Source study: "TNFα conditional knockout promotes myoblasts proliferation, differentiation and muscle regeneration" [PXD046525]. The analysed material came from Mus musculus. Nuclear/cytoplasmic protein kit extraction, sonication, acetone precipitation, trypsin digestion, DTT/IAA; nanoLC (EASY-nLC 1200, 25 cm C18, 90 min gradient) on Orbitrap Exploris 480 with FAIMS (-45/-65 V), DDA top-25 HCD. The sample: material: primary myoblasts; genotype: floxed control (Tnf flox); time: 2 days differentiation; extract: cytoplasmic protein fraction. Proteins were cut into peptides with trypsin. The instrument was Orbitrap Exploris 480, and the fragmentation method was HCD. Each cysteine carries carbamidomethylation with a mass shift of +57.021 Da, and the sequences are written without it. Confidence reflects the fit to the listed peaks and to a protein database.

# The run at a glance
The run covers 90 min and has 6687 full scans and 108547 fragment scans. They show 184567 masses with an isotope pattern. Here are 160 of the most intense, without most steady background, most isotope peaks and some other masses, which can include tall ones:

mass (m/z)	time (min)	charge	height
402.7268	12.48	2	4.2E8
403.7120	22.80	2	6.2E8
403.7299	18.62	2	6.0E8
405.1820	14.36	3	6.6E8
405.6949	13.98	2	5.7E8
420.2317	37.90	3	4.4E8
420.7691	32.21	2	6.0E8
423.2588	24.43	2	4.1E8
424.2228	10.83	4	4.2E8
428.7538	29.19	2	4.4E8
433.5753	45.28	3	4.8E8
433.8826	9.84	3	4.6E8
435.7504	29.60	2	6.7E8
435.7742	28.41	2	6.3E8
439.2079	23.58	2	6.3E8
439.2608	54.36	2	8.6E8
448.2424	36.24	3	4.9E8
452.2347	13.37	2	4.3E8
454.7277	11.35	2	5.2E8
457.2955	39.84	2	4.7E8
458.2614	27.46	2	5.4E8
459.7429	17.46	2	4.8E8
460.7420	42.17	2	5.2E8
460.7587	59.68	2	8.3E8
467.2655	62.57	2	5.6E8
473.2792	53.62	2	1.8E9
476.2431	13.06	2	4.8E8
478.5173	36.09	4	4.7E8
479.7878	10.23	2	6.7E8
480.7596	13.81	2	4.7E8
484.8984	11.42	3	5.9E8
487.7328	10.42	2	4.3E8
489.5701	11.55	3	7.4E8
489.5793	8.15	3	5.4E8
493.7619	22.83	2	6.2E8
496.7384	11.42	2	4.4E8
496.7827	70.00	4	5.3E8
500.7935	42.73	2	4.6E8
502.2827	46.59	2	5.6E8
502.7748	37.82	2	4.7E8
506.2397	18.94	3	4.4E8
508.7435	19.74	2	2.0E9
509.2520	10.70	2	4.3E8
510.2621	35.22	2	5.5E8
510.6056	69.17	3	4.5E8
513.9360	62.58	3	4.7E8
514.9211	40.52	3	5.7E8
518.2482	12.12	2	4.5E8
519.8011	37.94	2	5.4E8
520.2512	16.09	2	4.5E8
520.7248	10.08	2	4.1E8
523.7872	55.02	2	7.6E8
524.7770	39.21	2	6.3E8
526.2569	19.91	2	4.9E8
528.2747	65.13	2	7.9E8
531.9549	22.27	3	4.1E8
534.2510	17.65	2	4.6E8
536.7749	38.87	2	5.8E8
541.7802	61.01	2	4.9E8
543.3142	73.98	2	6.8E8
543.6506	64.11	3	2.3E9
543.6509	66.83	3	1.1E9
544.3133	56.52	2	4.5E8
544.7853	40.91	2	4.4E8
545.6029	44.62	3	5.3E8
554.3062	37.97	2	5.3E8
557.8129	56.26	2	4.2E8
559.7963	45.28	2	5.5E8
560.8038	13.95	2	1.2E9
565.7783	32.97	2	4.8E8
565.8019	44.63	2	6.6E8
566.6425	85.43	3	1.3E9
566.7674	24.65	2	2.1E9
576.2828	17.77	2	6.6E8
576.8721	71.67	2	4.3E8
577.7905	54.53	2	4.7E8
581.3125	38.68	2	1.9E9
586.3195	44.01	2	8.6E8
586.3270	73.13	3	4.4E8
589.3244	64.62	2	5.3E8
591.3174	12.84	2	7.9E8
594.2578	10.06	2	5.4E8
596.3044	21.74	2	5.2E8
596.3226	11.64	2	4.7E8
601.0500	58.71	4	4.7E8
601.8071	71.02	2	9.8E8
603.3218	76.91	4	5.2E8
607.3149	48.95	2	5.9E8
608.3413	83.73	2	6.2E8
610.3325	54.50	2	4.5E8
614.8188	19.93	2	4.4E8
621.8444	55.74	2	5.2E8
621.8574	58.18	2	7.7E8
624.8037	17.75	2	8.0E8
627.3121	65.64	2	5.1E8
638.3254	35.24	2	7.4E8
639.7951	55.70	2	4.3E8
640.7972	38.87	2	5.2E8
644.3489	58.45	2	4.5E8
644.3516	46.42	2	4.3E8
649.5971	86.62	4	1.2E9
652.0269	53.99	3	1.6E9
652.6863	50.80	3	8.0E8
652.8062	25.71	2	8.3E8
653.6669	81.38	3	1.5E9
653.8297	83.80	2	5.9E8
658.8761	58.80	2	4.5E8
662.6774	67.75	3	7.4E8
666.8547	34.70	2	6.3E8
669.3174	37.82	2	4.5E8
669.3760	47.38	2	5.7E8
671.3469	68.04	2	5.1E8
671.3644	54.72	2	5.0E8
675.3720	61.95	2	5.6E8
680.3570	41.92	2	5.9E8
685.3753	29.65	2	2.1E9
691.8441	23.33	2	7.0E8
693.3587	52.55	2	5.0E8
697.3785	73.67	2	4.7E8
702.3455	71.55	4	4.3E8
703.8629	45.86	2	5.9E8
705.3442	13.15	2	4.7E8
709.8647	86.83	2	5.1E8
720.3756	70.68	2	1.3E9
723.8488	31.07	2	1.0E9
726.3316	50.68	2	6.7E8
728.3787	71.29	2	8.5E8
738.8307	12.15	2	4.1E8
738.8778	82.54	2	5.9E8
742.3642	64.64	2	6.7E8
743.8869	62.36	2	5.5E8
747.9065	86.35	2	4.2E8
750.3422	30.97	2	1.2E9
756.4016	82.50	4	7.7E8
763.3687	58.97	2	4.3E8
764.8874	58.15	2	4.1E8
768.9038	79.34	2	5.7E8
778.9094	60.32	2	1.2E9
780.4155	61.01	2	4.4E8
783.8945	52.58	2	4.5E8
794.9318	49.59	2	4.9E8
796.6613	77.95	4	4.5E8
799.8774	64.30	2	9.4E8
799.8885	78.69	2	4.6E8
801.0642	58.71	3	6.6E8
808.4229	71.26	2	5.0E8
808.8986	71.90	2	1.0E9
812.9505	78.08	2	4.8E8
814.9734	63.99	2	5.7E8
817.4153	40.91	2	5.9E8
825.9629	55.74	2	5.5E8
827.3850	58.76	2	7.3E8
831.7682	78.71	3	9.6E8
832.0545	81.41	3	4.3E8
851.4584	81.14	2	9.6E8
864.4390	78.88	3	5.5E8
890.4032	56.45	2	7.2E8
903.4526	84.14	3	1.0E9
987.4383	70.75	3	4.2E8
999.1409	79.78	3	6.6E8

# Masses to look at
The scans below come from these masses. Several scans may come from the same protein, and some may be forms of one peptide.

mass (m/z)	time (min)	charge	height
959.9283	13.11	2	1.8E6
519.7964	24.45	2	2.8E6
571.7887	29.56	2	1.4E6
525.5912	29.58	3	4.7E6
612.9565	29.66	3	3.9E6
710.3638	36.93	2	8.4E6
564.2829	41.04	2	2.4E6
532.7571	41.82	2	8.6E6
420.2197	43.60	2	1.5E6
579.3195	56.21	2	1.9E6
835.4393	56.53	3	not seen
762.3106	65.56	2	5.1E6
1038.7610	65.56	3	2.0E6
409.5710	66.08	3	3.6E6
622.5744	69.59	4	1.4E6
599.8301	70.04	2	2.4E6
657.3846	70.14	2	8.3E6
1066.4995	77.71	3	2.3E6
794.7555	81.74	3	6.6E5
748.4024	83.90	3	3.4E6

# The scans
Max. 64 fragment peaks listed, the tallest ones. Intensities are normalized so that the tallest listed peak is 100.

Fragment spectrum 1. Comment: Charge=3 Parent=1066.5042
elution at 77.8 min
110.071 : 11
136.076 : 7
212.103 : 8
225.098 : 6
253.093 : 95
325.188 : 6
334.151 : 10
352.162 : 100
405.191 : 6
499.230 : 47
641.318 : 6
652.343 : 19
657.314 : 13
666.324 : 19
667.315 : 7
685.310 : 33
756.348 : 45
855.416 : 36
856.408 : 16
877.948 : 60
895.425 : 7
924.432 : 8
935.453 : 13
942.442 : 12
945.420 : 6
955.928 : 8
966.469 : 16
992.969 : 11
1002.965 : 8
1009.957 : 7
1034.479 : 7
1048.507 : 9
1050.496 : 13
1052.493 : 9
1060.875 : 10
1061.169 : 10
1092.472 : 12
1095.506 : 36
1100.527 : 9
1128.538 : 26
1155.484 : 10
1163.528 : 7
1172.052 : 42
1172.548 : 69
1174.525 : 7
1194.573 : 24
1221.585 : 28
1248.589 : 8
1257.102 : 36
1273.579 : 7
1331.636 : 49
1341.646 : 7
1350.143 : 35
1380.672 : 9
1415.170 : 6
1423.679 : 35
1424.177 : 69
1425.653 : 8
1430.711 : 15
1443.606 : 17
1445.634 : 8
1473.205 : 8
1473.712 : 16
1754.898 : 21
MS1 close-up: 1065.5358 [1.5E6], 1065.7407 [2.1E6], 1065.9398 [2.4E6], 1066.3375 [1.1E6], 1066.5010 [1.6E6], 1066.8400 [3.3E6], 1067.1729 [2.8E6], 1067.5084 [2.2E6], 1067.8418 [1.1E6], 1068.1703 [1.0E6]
Possible sequences:
* DHVFWAVSGVDDDPNLVHVEAQDLSGGYR, very high
Source protein: VPS10 domain-containing receptor SorCS2 (Sorcs2, Q9EPR5)
Fragment annotation:
b3 352.162
b2 253.093
y26++ iso1 1424.177
y22++ iso1 1172.548
y16++ 877.948
y12 1331.636
b4 499.230
b6 756.348
y22++ 1172.052
y24++ 1257.102
y10 1095.506
b7 855.416
y26++ 1423.679
y25++ 1350.143
b5 685.310
y23++ 1221.585
y21++ 1128.538
y11 1194.573
y16 1754.898
y12++ 666.324
y6 652.343
b13 1443.606
y27++ iso1 1473.712
y9 966.469
y13 1430.711
y17++ 935.453
y12-H2O++ 657.314
y19++ 1050.496
b8 942.442
y18++ 992.969
imm H 110.071
b3-H2O 334.151
int. PN 212.103
b8-H2O 924.432
y27++ 1473.205
y24-NH3++ 1248.589
b23++ 1273.579
y8 895.425
y25-NH3++ 1341.646
imm Y 136.076
y22-NH3++ 1163.528
y26-NH3++ 1415.170
a2 225.098
int. PNL 325.188
int. FWA 405.191

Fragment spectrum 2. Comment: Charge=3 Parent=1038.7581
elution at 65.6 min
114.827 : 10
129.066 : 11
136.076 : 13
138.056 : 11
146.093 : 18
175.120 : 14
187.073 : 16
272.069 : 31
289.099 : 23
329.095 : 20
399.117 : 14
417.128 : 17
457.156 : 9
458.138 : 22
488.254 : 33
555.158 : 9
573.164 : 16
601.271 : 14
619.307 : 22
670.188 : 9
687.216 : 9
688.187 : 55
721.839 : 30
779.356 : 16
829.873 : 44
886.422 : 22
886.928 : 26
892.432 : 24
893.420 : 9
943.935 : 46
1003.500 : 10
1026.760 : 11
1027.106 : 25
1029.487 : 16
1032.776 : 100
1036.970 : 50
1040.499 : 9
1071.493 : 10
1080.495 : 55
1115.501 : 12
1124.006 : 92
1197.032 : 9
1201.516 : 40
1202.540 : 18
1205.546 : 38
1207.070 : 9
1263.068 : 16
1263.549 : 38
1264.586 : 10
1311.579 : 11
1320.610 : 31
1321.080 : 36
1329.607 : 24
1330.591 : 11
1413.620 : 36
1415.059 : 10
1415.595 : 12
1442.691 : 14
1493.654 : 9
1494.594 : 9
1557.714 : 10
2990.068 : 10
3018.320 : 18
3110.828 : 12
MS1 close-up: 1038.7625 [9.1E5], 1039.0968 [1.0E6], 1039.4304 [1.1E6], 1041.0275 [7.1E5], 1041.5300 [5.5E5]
Possible sequences:
* QCGEDDYSSWDLTDLQGDHCIMGQQR, very high
Source protein: VPS10 domain-containing receptor SorCS2 (Sorcs2, Q9EPR5)
Fragment annotation:
p-H2O+++ 1032.776
y19++ 1124.006
b6-NH3 688.187
y18++ 1080.495
y17++ 1036.970
y16++ 943.935
y14++ 829.873
y10 1201.516
y20++ 1205.546
y24++ 1413.620
y4 488.254
b2-NH3 272.069
y12++ 721.839
y15++ iso1 886.928
y7 892.432
y11 1329.607
b2 289.099
y15++ 886.422
b4-NH3 458.138
y5 619.307
b3-NH3 329.095
int. GEDD 417.128
b5-NH3 573.164
y8 1029.487
y21++ 1263.068
y13++ 779.356
int. GE 187.073
y10++ 601.271
y1 175.120
y12 1442.691
imm Y 136.076
y19-NH3++ 1115.501
y11-H2O 1311.579
y18-H2O++ 1071.493
y13 1557.714
y20-NH3++ 1197.032
b6-H2O 687.216
b4-H2O 457.156

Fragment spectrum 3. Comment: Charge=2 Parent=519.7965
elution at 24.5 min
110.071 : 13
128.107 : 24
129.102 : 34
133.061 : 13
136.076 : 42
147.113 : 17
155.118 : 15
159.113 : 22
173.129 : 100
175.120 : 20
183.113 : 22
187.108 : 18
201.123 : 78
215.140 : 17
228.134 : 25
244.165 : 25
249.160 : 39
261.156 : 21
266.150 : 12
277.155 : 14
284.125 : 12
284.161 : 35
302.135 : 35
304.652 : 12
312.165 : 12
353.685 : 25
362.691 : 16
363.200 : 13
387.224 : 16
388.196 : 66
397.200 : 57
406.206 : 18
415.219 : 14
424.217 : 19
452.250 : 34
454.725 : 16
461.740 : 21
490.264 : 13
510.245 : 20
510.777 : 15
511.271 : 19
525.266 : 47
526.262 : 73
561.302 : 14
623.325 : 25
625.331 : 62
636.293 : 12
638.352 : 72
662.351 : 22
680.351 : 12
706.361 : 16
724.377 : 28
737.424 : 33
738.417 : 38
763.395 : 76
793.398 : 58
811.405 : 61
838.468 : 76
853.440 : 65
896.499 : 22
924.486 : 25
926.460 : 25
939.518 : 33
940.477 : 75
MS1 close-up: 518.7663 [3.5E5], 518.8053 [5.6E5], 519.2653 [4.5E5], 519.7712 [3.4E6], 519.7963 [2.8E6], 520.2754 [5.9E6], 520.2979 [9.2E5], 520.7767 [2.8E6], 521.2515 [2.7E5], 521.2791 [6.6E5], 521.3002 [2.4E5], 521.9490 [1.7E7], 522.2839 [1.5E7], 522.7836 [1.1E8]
Possible sequences:
* VTTVITYNK, very high
Source protein: VPS10 domain-containing receptor SorCS2 (Sorcs2, Q9EPR5)
Fragment annotation:
a2 173.129
b2 201.123
y7 838.468
y5 638.352
y4 525.266
imm Y 136.076
b3-H2O 284.161
y1-H2O 129.102
y8 939.518
y6 737.424
b2-H2O 183.113
y2 261.156
y3 424.217
y1 147.113

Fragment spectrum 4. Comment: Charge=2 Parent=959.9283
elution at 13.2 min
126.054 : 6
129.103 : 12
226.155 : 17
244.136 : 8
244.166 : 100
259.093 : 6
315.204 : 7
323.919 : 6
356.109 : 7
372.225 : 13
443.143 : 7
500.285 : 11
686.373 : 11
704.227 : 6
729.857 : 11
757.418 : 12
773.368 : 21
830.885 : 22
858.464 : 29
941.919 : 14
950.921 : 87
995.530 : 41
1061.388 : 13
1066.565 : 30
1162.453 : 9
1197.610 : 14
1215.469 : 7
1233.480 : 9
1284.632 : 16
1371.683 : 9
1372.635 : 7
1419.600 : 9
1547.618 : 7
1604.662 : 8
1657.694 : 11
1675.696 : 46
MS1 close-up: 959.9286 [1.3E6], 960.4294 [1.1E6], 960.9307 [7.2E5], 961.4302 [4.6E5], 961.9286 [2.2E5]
Possible sequences:
* EEDSSSSMAHTASVQGAPK, very high
Source protein: WASH complex subunit 1 (Washc1, Q8VDD8)
Fragment annotation:
y2 244.166
p-H2O++ 950.921
b17 1675.696
y10 995.530
y11 1066.565
y9 858.464
y17++ 830.885
y16++ 773.368
y2-H2O 226.155
y13 1284.632
y12 1197.610
y4 372.225
b10 1061.388
y8 757.418
y1-H2O 129.103
y5 500.285
b17-H2O 1657.694
y15++ 729.857
b12 1233.480
y14 1371.683
b11 1162.453
b16 1604.662
b12-H2O 1215.469
y3 315.204
b4-H2O 443.143
b15 1547.618
b3-H2O 356.109
b7-H2O 704.227
b2 259.093

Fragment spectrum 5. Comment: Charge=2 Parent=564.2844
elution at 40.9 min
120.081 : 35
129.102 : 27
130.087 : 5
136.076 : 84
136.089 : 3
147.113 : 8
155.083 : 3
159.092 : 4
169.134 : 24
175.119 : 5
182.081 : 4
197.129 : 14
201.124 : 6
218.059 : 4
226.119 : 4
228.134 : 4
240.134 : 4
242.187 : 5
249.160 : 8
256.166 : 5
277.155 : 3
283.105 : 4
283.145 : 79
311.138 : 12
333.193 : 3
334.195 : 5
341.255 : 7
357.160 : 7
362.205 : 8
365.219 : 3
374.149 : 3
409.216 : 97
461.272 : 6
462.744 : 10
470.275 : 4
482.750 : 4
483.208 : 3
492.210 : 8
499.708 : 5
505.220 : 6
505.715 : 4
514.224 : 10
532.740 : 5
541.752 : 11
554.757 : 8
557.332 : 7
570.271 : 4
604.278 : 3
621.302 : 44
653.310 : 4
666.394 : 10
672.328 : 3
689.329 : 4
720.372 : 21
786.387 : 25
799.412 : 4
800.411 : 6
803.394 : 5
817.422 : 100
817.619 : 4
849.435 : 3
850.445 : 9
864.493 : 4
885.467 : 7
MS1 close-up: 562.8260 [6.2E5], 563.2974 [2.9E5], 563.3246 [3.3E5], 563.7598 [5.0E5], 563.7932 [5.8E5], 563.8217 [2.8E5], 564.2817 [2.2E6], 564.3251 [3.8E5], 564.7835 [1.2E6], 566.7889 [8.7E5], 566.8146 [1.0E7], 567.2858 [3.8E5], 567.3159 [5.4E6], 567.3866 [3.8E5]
Possible sequences:
* YFPVCVNTK, very high
Source protein: WASH complex subunit 1 (Washc1, Q8VDD8)
Fragment annotation:
y7 817.422
y7++ 409.216
imm Y 136.076
a2 283.145
y5 621.302
imm F 120.081
y1-H2O 129.102
int. PV-CO 169.134
y6 720.372
int. PV 197.129
b2 311.138
y1 147.113
y3 362.205
int. PVC 357.160
y4 461.272
y1-NH3 130.087
y8++ 482.750
int. PVCVN 570.271
y7-H2O 799.412
y5-NH3 604.278
int. CVN 374.149

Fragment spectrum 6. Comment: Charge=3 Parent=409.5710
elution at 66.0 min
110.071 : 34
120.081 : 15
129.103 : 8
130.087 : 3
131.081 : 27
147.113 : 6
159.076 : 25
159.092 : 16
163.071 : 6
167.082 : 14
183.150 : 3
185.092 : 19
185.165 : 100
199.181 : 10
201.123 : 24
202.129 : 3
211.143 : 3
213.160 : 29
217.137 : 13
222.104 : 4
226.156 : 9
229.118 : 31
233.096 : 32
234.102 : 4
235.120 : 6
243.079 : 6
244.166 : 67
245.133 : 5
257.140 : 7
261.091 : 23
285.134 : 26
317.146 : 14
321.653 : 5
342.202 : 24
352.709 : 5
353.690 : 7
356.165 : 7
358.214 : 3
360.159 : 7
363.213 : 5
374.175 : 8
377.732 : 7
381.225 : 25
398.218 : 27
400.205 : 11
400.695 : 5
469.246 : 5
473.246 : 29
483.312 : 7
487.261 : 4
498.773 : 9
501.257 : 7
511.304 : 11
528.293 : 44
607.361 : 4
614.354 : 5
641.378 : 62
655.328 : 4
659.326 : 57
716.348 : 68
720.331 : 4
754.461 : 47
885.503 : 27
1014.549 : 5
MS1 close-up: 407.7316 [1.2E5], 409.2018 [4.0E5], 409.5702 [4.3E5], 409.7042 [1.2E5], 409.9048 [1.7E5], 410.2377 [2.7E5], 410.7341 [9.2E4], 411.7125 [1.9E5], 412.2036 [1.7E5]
Possible sequences:
* LVEMLLFHPK, very high
Source protein: VPS10 domain-containing receptor SorCS2 (Sorcs2, Q9EPR5)
Fragment annotation:
a2 185.165
y2 244.166
y5 641.378
y6 754.461
y4 528.293
imm H 110.071
int. EM-CO 233.096
int. VE 229.118
b2 213.160
b4 473.246
int. LFH 398.218
y7 885.503
int. FH 285.134
y3 381.225
b3 342.202
int. VE-CO 201.123
int. EM 261.091
imm F 120.081
int. ML-CO 217.137
int. LLFH 511.304
y2-H2O 226.156
y8-H2O++ 498.773
y1-H2O 129.103
int. EML 374.175
int. VEM 360.159
int. FH-CO 257.140
int. EML-H2O 356.165
y6++ 377.732
int. HP 235.120
y1 147.113
int. EM-H2O 243.079
y3-H2O 363.213
y8 1014.549
int. ML 245.133
int. EMLL 487.261
int. EM-CO iso1 234.102
int. MLL 358.214
y1-NH3 130.087

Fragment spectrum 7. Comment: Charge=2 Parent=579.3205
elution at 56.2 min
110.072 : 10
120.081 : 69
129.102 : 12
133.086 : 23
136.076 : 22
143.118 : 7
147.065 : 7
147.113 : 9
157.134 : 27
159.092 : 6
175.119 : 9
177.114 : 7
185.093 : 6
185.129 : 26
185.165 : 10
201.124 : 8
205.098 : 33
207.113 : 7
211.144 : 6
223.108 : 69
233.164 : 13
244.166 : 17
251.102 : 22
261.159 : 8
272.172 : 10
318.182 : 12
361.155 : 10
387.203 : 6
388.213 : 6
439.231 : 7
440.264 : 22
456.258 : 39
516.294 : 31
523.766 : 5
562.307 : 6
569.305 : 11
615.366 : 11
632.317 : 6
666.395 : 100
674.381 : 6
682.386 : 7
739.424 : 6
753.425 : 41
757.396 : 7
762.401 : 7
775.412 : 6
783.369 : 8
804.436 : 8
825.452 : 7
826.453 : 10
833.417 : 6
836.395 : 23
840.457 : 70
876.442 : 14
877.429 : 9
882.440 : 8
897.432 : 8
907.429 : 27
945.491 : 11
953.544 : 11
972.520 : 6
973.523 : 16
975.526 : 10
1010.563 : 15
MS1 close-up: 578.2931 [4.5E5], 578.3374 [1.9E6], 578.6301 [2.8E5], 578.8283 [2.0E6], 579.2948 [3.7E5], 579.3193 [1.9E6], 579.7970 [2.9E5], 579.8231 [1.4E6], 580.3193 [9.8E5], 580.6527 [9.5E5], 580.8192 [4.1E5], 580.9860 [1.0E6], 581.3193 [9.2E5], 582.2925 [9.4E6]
Possible sequences:
* FGLSSPLPSPR, very high
Source protein: Nuclear factor of activated T-cells, cytoplasmic 4 (Nfatc4, Q8K120)
Fragment annotation:
y6 666.395
y8 840.457
imm F 120.081
y7 753.425
y4 456.258
b2 205.098
y10 1010.563
b3 318.182
y9 953.544
y2 272.172
y1 175.119
y4-NH3 439.231
b4-H2O 387.203

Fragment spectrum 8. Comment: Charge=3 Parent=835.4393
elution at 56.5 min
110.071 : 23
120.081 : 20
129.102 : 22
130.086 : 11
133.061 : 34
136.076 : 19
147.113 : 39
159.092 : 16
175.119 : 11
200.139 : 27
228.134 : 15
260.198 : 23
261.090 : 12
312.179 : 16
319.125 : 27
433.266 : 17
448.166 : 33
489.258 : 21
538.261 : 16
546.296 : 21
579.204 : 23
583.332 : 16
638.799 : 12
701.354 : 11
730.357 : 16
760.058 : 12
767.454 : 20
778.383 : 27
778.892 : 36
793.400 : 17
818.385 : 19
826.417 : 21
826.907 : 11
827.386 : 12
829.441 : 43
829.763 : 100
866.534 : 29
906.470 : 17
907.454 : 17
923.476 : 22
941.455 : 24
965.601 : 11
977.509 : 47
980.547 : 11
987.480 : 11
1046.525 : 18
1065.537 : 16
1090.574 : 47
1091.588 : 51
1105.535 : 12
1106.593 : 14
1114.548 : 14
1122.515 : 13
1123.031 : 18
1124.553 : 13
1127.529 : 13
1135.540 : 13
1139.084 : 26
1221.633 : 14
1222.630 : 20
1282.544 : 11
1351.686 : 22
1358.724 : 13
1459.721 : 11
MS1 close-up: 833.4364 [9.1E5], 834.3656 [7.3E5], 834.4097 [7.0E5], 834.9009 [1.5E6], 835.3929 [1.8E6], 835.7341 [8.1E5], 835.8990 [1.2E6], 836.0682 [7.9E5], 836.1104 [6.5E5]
Possible sequences:
* QVFEEEHHVLYLDHGGVIAAIK, high
Source protein: VPS10 domain-containing receptor SorCS2 (Sorcs2, Q9EPR5)
Fragment annotation:
p-NH3+++ 829.763
p-H2O+++ 829.441
y1 147.113
a2 200.139
y20++ 1139.084
y2 260.198
imm H 110.071
y1-H2O 129.102
imm F 120.081
imm Y 136.076
y9++ 433.266
y19++ 1065.537
b2 228.134
b20-NH3++ 1114.548
y10 980.547
y1-NH3 130.086

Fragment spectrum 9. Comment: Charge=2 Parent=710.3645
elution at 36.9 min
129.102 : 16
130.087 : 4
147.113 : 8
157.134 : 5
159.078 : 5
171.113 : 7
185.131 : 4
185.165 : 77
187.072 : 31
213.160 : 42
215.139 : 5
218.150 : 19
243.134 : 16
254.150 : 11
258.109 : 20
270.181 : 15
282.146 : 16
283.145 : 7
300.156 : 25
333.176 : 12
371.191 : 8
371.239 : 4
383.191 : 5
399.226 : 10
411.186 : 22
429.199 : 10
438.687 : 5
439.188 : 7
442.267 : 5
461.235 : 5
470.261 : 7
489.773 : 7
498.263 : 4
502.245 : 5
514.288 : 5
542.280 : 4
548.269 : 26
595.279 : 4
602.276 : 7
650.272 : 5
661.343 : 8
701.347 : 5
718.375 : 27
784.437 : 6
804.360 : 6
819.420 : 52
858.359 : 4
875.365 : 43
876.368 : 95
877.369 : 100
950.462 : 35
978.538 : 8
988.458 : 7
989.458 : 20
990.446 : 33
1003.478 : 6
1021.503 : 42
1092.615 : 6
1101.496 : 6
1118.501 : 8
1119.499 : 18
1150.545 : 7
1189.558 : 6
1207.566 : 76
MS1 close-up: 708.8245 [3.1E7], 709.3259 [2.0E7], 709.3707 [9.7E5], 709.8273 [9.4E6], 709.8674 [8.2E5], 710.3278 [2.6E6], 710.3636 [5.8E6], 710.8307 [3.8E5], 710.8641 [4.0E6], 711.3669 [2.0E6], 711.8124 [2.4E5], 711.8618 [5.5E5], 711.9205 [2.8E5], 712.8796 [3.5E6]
Possible sequences: no reliable match

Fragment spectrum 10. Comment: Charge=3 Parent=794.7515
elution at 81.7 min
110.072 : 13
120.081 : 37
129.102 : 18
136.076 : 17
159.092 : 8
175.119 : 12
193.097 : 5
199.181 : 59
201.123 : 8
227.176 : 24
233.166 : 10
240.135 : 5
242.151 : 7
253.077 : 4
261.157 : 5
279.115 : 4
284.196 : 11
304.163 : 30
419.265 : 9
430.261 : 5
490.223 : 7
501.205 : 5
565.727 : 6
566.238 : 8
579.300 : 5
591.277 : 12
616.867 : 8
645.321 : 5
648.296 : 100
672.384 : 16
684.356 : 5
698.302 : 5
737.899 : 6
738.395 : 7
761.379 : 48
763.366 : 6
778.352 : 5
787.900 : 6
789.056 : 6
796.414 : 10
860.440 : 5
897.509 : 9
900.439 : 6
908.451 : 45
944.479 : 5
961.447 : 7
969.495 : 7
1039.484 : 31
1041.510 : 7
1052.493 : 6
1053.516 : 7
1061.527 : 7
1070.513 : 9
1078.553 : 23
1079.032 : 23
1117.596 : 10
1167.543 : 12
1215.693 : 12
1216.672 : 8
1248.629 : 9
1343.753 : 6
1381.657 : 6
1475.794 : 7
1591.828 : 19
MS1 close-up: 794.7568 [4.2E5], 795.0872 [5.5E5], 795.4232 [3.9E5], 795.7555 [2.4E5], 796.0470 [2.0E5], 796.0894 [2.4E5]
Possible sequences:
* LLGYSEKPLTLQMFIGTADER, very high
Source protein: Nuclear factor of activated T-cells, cytoplasmic 4 (Nfatc4, Q8K120)
Fragment annotation:
y6 648.296
a2 199.181
y7 761.379
y8 908.451
imm F 120.081
y9 1039.484
y2 304.163
b2 227.176
y19++ 1078.553
y14 1591.828
imm Y 136.076
b12++ 672.384
y5 591.277
y1 175.119
b11 1215.693
y10 1167.543
b3 284.196
int. FI-CO 233.166
y14++ 796.414
y18-NH3++ 1041.510
int. LQ 242.151
b13++ iso1 738.395
y4 490.223
b13++ 737.899
y14-NH3++ 787.900
b12 1343.753
y12 1381.657
int. FI 261.157
b6-H2O 645.321
int. MF 279.115

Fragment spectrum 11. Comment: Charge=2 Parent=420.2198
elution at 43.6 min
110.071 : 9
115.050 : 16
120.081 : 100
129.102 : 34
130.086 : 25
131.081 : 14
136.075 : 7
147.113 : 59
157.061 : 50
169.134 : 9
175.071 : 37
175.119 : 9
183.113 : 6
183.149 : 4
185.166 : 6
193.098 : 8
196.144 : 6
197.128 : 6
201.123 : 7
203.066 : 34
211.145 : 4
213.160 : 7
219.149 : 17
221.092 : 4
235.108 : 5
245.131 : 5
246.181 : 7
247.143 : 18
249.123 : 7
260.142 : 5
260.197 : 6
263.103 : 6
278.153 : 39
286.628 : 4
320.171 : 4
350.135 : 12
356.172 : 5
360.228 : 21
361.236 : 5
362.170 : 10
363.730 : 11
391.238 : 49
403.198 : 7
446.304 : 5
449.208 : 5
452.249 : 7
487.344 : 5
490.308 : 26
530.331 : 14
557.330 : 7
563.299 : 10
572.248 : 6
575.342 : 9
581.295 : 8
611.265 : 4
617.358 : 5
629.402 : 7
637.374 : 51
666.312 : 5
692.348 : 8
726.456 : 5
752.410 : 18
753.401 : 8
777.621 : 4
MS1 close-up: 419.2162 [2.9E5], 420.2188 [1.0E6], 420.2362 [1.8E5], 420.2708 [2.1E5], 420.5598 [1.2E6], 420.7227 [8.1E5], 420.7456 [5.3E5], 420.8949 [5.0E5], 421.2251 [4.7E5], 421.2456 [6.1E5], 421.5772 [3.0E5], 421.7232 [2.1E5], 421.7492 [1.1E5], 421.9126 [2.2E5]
Possible sequences:
* SDFVLMK, very high
Source protein: VPS10 domain-containing receptor SorCS2 (Sorcs2, Q9EPR5)
Fragment annotation:
imm F 120.081
y1 147.113
y5 637.374
y3 391.238
y2 278.153
a2 175.071
b2 203.066
y1-H2O 129.102
y4 490.308
y1-NH3 130.086
int. FVL 360.228
int. FV 247.143
y6 752.410
int. FV-CO 219.149
b3 350.135
int. DFV 362.170
int. VL 213.160
int. DF 263.103
int. VL-CO 185.166
b4 449.208
int. LM 245.131
y2-H2O 260.142
int. DF-CO 235.108

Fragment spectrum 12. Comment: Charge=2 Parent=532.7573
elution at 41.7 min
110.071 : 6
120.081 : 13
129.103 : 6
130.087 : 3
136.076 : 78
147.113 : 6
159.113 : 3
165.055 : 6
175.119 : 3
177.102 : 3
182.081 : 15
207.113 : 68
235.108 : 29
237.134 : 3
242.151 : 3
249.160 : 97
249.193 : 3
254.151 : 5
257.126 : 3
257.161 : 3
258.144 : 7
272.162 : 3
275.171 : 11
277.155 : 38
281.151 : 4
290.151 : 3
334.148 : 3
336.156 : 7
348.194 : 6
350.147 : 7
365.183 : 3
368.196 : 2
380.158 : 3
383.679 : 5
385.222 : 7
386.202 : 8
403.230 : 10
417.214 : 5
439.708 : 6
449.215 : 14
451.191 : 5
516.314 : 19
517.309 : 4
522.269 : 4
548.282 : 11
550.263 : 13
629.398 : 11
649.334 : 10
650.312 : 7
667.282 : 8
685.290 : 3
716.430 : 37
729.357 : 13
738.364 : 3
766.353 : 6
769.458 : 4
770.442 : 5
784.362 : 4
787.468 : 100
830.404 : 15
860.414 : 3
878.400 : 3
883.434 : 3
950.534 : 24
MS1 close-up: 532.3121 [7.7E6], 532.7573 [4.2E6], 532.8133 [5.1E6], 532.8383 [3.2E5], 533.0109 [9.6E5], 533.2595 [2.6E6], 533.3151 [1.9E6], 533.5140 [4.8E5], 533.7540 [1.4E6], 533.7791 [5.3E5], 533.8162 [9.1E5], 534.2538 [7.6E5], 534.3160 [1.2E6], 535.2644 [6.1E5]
Possible sequences:
* KQEM(ox)EQQK, high
Source protein: Protein PTHB1 (Bbs9, Q811G0)
Fragment annotation:
y2 275.171
y3 403.230
b3 386.202
y3-H2O 385.222
y2-NH3 258.144
y1-H2O 129.103
y1 147.113
b7-NH3++ 451.191
b2 257.161
y1-NH3 130.087
b3-H2O 368.196

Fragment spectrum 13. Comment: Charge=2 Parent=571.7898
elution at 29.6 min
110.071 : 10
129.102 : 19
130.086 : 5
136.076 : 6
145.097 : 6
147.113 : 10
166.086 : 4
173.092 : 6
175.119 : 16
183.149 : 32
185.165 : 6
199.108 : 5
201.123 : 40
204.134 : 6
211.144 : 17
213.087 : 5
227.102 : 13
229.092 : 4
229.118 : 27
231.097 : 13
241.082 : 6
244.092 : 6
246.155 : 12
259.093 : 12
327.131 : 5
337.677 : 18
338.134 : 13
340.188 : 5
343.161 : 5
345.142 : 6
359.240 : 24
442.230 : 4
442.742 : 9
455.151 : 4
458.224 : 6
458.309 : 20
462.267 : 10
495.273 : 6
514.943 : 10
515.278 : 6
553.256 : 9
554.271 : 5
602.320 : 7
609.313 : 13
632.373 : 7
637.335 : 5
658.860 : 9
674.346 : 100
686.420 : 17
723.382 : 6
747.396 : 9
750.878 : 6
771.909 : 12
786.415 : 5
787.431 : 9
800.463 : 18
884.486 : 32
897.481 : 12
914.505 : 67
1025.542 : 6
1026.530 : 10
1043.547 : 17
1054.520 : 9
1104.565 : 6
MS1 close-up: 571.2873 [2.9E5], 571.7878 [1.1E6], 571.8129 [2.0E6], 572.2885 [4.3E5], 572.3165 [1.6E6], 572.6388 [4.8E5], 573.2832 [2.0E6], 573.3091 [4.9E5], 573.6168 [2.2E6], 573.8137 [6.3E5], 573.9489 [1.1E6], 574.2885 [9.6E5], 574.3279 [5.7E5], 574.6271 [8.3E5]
Possible sequences:
* EEPLPDSSLR, very high
Source protein: Nuclear factor of activated T-cells, cytoplasmic 4 (Nfatc4, Q8K120)
Fragment annotation:
y6 674.346
y8 884.486
y6++ 337.677
y1 175.119
a2 231.097
b3-H2O 338.134
b2 259.093
y4 462.267
y7 787.431
y8++ 442.742
b2-H2O 241.082
int. EPL 340.188
Probably mixed in: VENNDLVIAR [z=2] - b2 229.118, y2 246.155, b3 343.161, y3 359.240, y4 458.309, y6 686.420, y7 800.463, y8 914.505, y9 1043.547

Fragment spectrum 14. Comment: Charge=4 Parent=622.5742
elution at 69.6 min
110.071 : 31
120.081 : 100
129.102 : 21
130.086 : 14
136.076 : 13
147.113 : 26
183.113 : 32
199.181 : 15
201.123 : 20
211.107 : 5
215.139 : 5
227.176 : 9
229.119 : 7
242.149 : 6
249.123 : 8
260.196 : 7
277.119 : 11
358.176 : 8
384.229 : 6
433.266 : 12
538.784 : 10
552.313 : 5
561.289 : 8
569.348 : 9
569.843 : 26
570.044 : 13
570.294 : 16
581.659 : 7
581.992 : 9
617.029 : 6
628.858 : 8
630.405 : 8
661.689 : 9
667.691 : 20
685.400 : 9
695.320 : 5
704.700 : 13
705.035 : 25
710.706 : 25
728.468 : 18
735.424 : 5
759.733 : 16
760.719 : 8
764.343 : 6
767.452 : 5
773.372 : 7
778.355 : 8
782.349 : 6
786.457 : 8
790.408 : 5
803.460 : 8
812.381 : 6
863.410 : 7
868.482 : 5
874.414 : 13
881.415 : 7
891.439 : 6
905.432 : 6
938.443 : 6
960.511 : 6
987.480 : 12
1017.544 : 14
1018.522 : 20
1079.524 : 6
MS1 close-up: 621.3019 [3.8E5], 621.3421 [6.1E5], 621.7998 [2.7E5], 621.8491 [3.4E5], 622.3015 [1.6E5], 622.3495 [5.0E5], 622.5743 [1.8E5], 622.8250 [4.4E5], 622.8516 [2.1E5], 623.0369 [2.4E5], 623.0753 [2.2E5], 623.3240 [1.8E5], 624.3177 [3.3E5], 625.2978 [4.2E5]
Compared with scan 8, this peptide measures about 17.03 Da lighter. Recurring here: scan 8's y1, y2 and y9++. Shifted by that mass: that scan's b2 to 211.107.
Possible sequences:
* (pyro)-QVFEEEHHVLYLDHGGVIAAIK, very high
Source protein: VPS10 domain-containing receptor SorCS2 (Sorcs2, Q9EPR5)
Fragment annotation:
imm F 120.081
a2 183.113
imm H 110.071
y1 147.113
y19+++ 710.706
y1-H2O 129.102
int. LD-CO 201.123
y18+++ 667.691
y8 728.468
y20+++ 759.733
y20++++ iso1 570.294
y1-NH3 130.086
y20++++ 570.044
imm Y 136.076
y9++ 433.266
int. FE 277.119
y13++ 685.400
y16+++ iso1 581.992
int. FE-CO 249.123
y15++ 803.460
y12++ 628.858
b3 358.176
y2 260.196
int. LD 229.119
y16+++ 581.659
b2 211.107

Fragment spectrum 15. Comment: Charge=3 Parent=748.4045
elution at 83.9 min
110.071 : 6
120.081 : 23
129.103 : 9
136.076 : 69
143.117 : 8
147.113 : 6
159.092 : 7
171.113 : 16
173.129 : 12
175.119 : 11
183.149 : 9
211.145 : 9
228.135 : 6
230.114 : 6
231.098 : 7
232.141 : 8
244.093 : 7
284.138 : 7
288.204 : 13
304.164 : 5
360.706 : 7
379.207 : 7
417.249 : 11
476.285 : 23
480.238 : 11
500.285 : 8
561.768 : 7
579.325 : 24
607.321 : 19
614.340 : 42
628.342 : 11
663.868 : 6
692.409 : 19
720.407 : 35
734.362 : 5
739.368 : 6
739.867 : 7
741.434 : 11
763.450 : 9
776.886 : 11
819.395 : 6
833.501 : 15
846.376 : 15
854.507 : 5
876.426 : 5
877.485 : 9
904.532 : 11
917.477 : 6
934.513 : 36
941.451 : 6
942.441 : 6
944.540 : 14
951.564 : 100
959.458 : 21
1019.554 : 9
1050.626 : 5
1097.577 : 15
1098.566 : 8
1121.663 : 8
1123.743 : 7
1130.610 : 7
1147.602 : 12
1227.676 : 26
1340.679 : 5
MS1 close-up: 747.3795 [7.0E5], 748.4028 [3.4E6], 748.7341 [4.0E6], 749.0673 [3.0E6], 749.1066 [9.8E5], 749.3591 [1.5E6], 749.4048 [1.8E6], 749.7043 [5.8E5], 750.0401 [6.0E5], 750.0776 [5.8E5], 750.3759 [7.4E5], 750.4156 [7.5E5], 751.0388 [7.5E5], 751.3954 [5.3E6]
Possible sequences:
* TQCSLAGQLYAVPLIQPDLR, very high
Source protein: WASH complex subunit 1 (Washc1, Q8VDD8)
Fragment annotation:
y8 951.564
imm Y 136.076
y8++ 476.285
b9 959.458
b8 846.376
y2 288.204
y6 741.434
y1 175.119
y5 628.342
y13++ 763.450
y10 1121.663
y4 500.285
b9-NH3 942.441
b2 230.114
b9-H2O 941.451
y7 854.507
y9 1050.626

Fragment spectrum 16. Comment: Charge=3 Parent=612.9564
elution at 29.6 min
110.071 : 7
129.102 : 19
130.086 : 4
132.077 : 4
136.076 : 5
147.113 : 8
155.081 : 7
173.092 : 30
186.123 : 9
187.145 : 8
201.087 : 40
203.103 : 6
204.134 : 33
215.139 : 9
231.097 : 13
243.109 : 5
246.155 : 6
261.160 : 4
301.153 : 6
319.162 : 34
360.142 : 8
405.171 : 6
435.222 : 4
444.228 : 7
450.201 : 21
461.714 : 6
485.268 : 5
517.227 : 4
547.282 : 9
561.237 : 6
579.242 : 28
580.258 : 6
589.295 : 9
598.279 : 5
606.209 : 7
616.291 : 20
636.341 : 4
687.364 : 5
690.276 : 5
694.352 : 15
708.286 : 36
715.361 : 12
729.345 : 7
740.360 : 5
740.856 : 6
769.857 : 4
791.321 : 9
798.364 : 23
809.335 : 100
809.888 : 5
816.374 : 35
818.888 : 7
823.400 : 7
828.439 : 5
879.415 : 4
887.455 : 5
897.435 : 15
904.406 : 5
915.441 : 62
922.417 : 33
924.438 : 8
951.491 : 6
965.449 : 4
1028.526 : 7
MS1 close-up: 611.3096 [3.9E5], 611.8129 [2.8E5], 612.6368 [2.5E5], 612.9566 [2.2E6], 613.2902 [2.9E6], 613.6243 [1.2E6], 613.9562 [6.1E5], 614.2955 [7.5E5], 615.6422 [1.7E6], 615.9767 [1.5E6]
Possible sequences: none found

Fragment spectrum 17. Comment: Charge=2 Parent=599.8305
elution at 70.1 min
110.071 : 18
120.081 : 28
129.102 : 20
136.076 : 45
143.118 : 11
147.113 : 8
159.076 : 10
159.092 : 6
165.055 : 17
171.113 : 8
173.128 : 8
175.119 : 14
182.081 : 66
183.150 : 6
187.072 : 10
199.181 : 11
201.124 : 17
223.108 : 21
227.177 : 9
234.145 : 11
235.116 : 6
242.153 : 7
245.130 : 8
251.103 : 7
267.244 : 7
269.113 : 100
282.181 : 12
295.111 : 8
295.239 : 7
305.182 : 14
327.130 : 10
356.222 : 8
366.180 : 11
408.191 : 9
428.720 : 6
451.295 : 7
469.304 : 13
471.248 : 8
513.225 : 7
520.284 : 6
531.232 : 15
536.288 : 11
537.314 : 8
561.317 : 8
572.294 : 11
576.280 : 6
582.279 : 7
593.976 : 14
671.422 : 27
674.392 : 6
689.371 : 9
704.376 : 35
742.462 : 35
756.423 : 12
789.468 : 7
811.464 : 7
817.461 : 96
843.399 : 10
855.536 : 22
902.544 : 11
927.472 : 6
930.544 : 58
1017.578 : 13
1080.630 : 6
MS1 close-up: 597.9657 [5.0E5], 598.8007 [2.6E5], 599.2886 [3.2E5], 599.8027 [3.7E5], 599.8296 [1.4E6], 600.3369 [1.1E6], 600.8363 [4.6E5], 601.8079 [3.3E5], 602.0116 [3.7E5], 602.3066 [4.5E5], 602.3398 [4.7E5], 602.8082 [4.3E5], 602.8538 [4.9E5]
Possible sequences:
* KPFYPALISY, very high
Source protein: Nucleoside diphosphate kinase, mitochondrial (Nme4, Q9WV84)
Fragment annotation:
y2 269.113
b7 817.461
y1 182.081
b8 930.544
imm Y 136.076
b6 704.376
imm F 120.081
int. IS 201.124
b9 1017.578
int. PAL 282.181
int. LI-CO 199.181
b4 536.288
int. PFY 408.191
int. LI 227.177
int. PFYPAL 689.371
int. PF 245.130
int. IS-CO 173.128
a7 789.468
y2-H2O 251.103
int. PFYPA 576.280

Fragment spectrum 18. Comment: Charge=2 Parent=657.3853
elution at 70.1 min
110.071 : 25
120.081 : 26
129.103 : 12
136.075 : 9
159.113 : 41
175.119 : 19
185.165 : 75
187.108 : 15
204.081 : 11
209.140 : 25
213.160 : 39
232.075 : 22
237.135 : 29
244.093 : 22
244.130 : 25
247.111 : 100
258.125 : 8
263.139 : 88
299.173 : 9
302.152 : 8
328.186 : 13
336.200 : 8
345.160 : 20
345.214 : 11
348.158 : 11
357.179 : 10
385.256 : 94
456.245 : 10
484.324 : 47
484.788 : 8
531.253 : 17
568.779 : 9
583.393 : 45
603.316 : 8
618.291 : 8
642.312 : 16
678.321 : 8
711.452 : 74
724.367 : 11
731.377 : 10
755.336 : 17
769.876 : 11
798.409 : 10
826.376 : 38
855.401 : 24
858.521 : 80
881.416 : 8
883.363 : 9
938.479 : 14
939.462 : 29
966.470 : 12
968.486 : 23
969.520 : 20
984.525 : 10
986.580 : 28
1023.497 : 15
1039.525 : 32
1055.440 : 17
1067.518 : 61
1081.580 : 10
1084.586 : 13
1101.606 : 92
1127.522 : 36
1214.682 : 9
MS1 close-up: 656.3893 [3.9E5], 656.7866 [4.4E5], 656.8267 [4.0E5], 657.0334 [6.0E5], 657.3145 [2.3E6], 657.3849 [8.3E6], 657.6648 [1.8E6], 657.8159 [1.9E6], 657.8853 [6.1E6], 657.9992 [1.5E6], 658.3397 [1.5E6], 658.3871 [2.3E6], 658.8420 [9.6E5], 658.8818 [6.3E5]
Possible sequences:
* VLDQFQVVPLR, very high
Source protein: VPS10 domain-containing receptor SorCS2 (Sorcs2, Q9EPR5)
Fragment annotation:
y3 385.256
y9 1101.606
y7 858.521
a2 185.165
y6 711.452
y4 484.324
y5 583.393
b2 213.160
y8 986.580
imm F 120.081
int. DQ 244.093
y1 175.119
b3 328.186
y9-NH3 1084.586
b4 456.245
b6 731.377
int. LDQ 357.179
y10 1214.682
b5 603.316

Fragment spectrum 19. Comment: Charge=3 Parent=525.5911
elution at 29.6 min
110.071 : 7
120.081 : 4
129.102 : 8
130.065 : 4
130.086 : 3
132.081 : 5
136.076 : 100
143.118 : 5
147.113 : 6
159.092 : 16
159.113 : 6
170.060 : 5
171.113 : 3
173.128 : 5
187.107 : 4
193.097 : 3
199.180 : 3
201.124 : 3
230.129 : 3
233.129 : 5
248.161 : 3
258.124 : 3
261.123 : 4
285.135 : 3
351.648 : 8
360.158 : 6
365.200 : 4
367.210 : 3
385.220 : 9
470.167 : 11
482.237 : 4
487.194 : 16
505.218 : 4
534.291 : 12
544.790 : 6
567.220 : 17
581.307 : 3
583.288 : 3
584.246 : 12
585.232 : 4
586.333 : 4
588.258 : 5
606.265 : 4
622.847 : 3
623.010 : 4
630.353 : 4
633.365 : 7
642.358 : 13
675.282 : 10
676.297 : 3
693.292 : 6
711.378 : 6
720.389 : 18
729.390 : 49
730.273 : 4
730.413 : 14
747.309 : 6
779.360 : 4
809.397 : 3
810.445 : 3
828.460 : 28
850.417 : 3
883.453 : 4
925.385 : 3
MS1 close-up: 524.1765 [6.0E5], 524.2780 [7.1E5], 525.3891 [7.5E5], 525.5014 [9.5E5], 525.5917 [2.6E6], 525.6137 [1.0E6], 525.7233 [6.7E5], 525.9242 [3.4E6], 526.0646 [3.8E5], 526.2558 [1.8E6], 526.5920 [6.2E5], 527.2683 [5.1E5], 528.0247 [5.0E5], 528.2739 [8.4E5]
Possible sequences:
* WADNPYVSGTVHTK, very high
Source protein: VPS10 domain-containing receptor SorCS2 (Sorcs2, Q9EPR5)
Fragment annotation:
imm Y 136.076
y7 729.390
y8 828.460
b5-NH3 567.220
imm W 159.092
b4 487.194
y6 642.358
b5 584.246
b4-NH3 470.167
y3 385.220
y1-H2O 129.102
imm H 110.071
int. VS-CO 159.113
y1 147.113
y7-H2O 711.378
b6 747.309
y10++ 544.790
int. PY-CO 233.129
int. TV-CO 173.128
int. PY 261.123
y7++ 365.200
int. VS 187.107
y3-H2O 367.210
a2 230.129
y8-H2O 810.445
b2 258.124
y2 248.161
int. TV 201.124
y1-NH3 130.086

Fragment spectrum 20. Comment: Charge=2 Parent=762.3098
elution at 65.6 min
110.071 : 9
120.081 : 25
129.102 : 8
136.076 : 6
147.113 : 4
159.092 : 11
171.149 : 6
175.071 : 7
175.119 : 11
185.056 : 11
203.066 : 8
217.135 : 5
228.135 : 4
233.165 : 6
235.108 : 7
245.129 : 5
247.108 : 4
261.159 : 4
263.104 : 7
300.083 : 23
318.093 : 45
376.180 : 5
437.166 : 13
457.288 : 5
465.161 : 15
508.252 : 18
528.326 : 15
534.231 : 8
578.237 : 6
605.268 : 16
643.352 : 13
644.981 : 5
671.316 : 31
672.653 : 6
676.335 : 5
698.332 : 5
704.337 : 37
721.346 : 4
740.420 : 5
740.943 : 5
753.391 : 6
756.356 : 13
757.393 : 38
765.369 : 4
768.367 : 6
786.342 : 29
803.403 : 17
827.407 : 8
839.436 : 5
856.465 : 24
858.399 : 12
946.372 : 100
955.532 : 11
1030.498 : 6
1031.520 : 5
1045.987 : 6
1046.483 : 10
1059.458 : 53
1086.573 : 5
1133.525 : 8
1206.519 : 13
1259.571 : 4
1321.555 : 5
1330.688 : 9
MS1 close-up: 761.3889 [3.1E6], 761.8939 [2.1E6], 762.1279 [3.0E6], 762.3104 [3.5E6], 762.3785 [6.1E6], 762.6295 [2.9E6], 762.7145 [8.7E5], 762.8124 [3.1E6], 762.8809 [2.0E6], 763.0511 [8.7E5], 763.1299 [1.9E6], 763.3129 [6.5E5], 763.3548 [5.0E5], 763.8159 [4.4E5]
Possible sequences:
* DSDFLCDYGFER, very high
Source protein: VPS10 domain-containing receptor SorCS2 (Sorcs2, Q9EPR5)
Fragment annotation:
y7 946.372
y8 1059.458
b3 318.093
y5 671.316
y6 786.342
imm F 120.081
b3-H2O 300.083
y4 508.252
b4 465.161
y9 1206.519
a4 437.166
y1 175.119
b2-H2O 185.056
b2 203.066
int. DF-CO 235.108
a2 175.071
int. DF 263.104
imm Y 136.076
int. FL-CO 233.165
y10 1321.555
int. FL 261.159

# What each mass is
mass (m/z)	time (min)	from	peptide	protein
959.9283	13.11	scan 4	EEDSSSSMAHTASVQGAPK	Washc1
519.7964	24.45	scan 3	VTTVITYNK	Sorcs2
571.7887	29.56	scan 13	EEPLPDSSLR	Nfatc4
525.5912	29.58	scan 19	WADNPYVSGTVHTK	Sorcs2
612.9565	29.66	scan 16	unknown	-
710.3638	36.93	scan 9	unknown	-
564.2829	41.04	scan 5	YFPVCVNTK	Washc1
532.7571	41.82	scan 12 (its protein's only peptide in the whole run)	KQEM(ox)EQQK	Bbs9 (rests on one peptide)
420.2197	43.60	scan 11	SDFVLMK	Sorcs2
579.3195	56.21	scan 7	FGLSSPLPSPR	Nfatc4
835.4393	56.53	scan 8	QVFEEEHHVLYLDHGGVIAAIK	Sorcs2
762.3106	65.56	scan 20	DSDFLCDYGFER	Sorcs2
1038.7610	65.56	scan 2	QCGEDDYSSWDLTDLQGDHCIMGQQR	Sorcs2
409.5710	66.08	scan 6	LVEMLLFHPK	Sorcs2
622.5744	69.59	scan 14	(pyro)-QVFEEEHHVLYLDHGGVIAAIK	Sorcs2
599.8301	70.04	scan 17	KPFYPALISY	Nme4
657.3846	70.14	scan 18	VLDQFQVVPLR	Sorcs2
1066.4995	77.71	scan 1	DHVFWAVSGVDDDPNLVHVEAQDLSGGYR	Sorcs2
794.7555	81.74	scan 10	LLGYSEKPLTLQMFIGTADER	Nfatc4
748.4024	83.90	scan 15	TQCSLAGQLYAVPLIQPDLR	Washc1

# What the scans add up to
- Scans 1, 2, 3, 6, 8, 11, 14, 18, 19 and 20: 9 peptides of VPS10 domain-containing receptor SorCS2 (Sorcs2, Q9EPR5). These scans cover residues 249-258, 292-320, 373-379, 465-473, 507-520, 556-577, 648-673, 703-714 and 955-965 of its 1159 residues.
- Scans 4, 5 and 15: 3 peptides of WASH complex subunit 1 (Washc1, Q8VDD8). These scans cover residues 6-25, 141-149 and 343-361 of its 475 residues.
- Scans 7, 10 and 13: 3 peptides of Nuclear factor of activated T-cells, cytoplasmic 4 (Nfatc4, Q8K120). These scans cover residues 209-219, 454-474 and 690-699 of its 901 residues.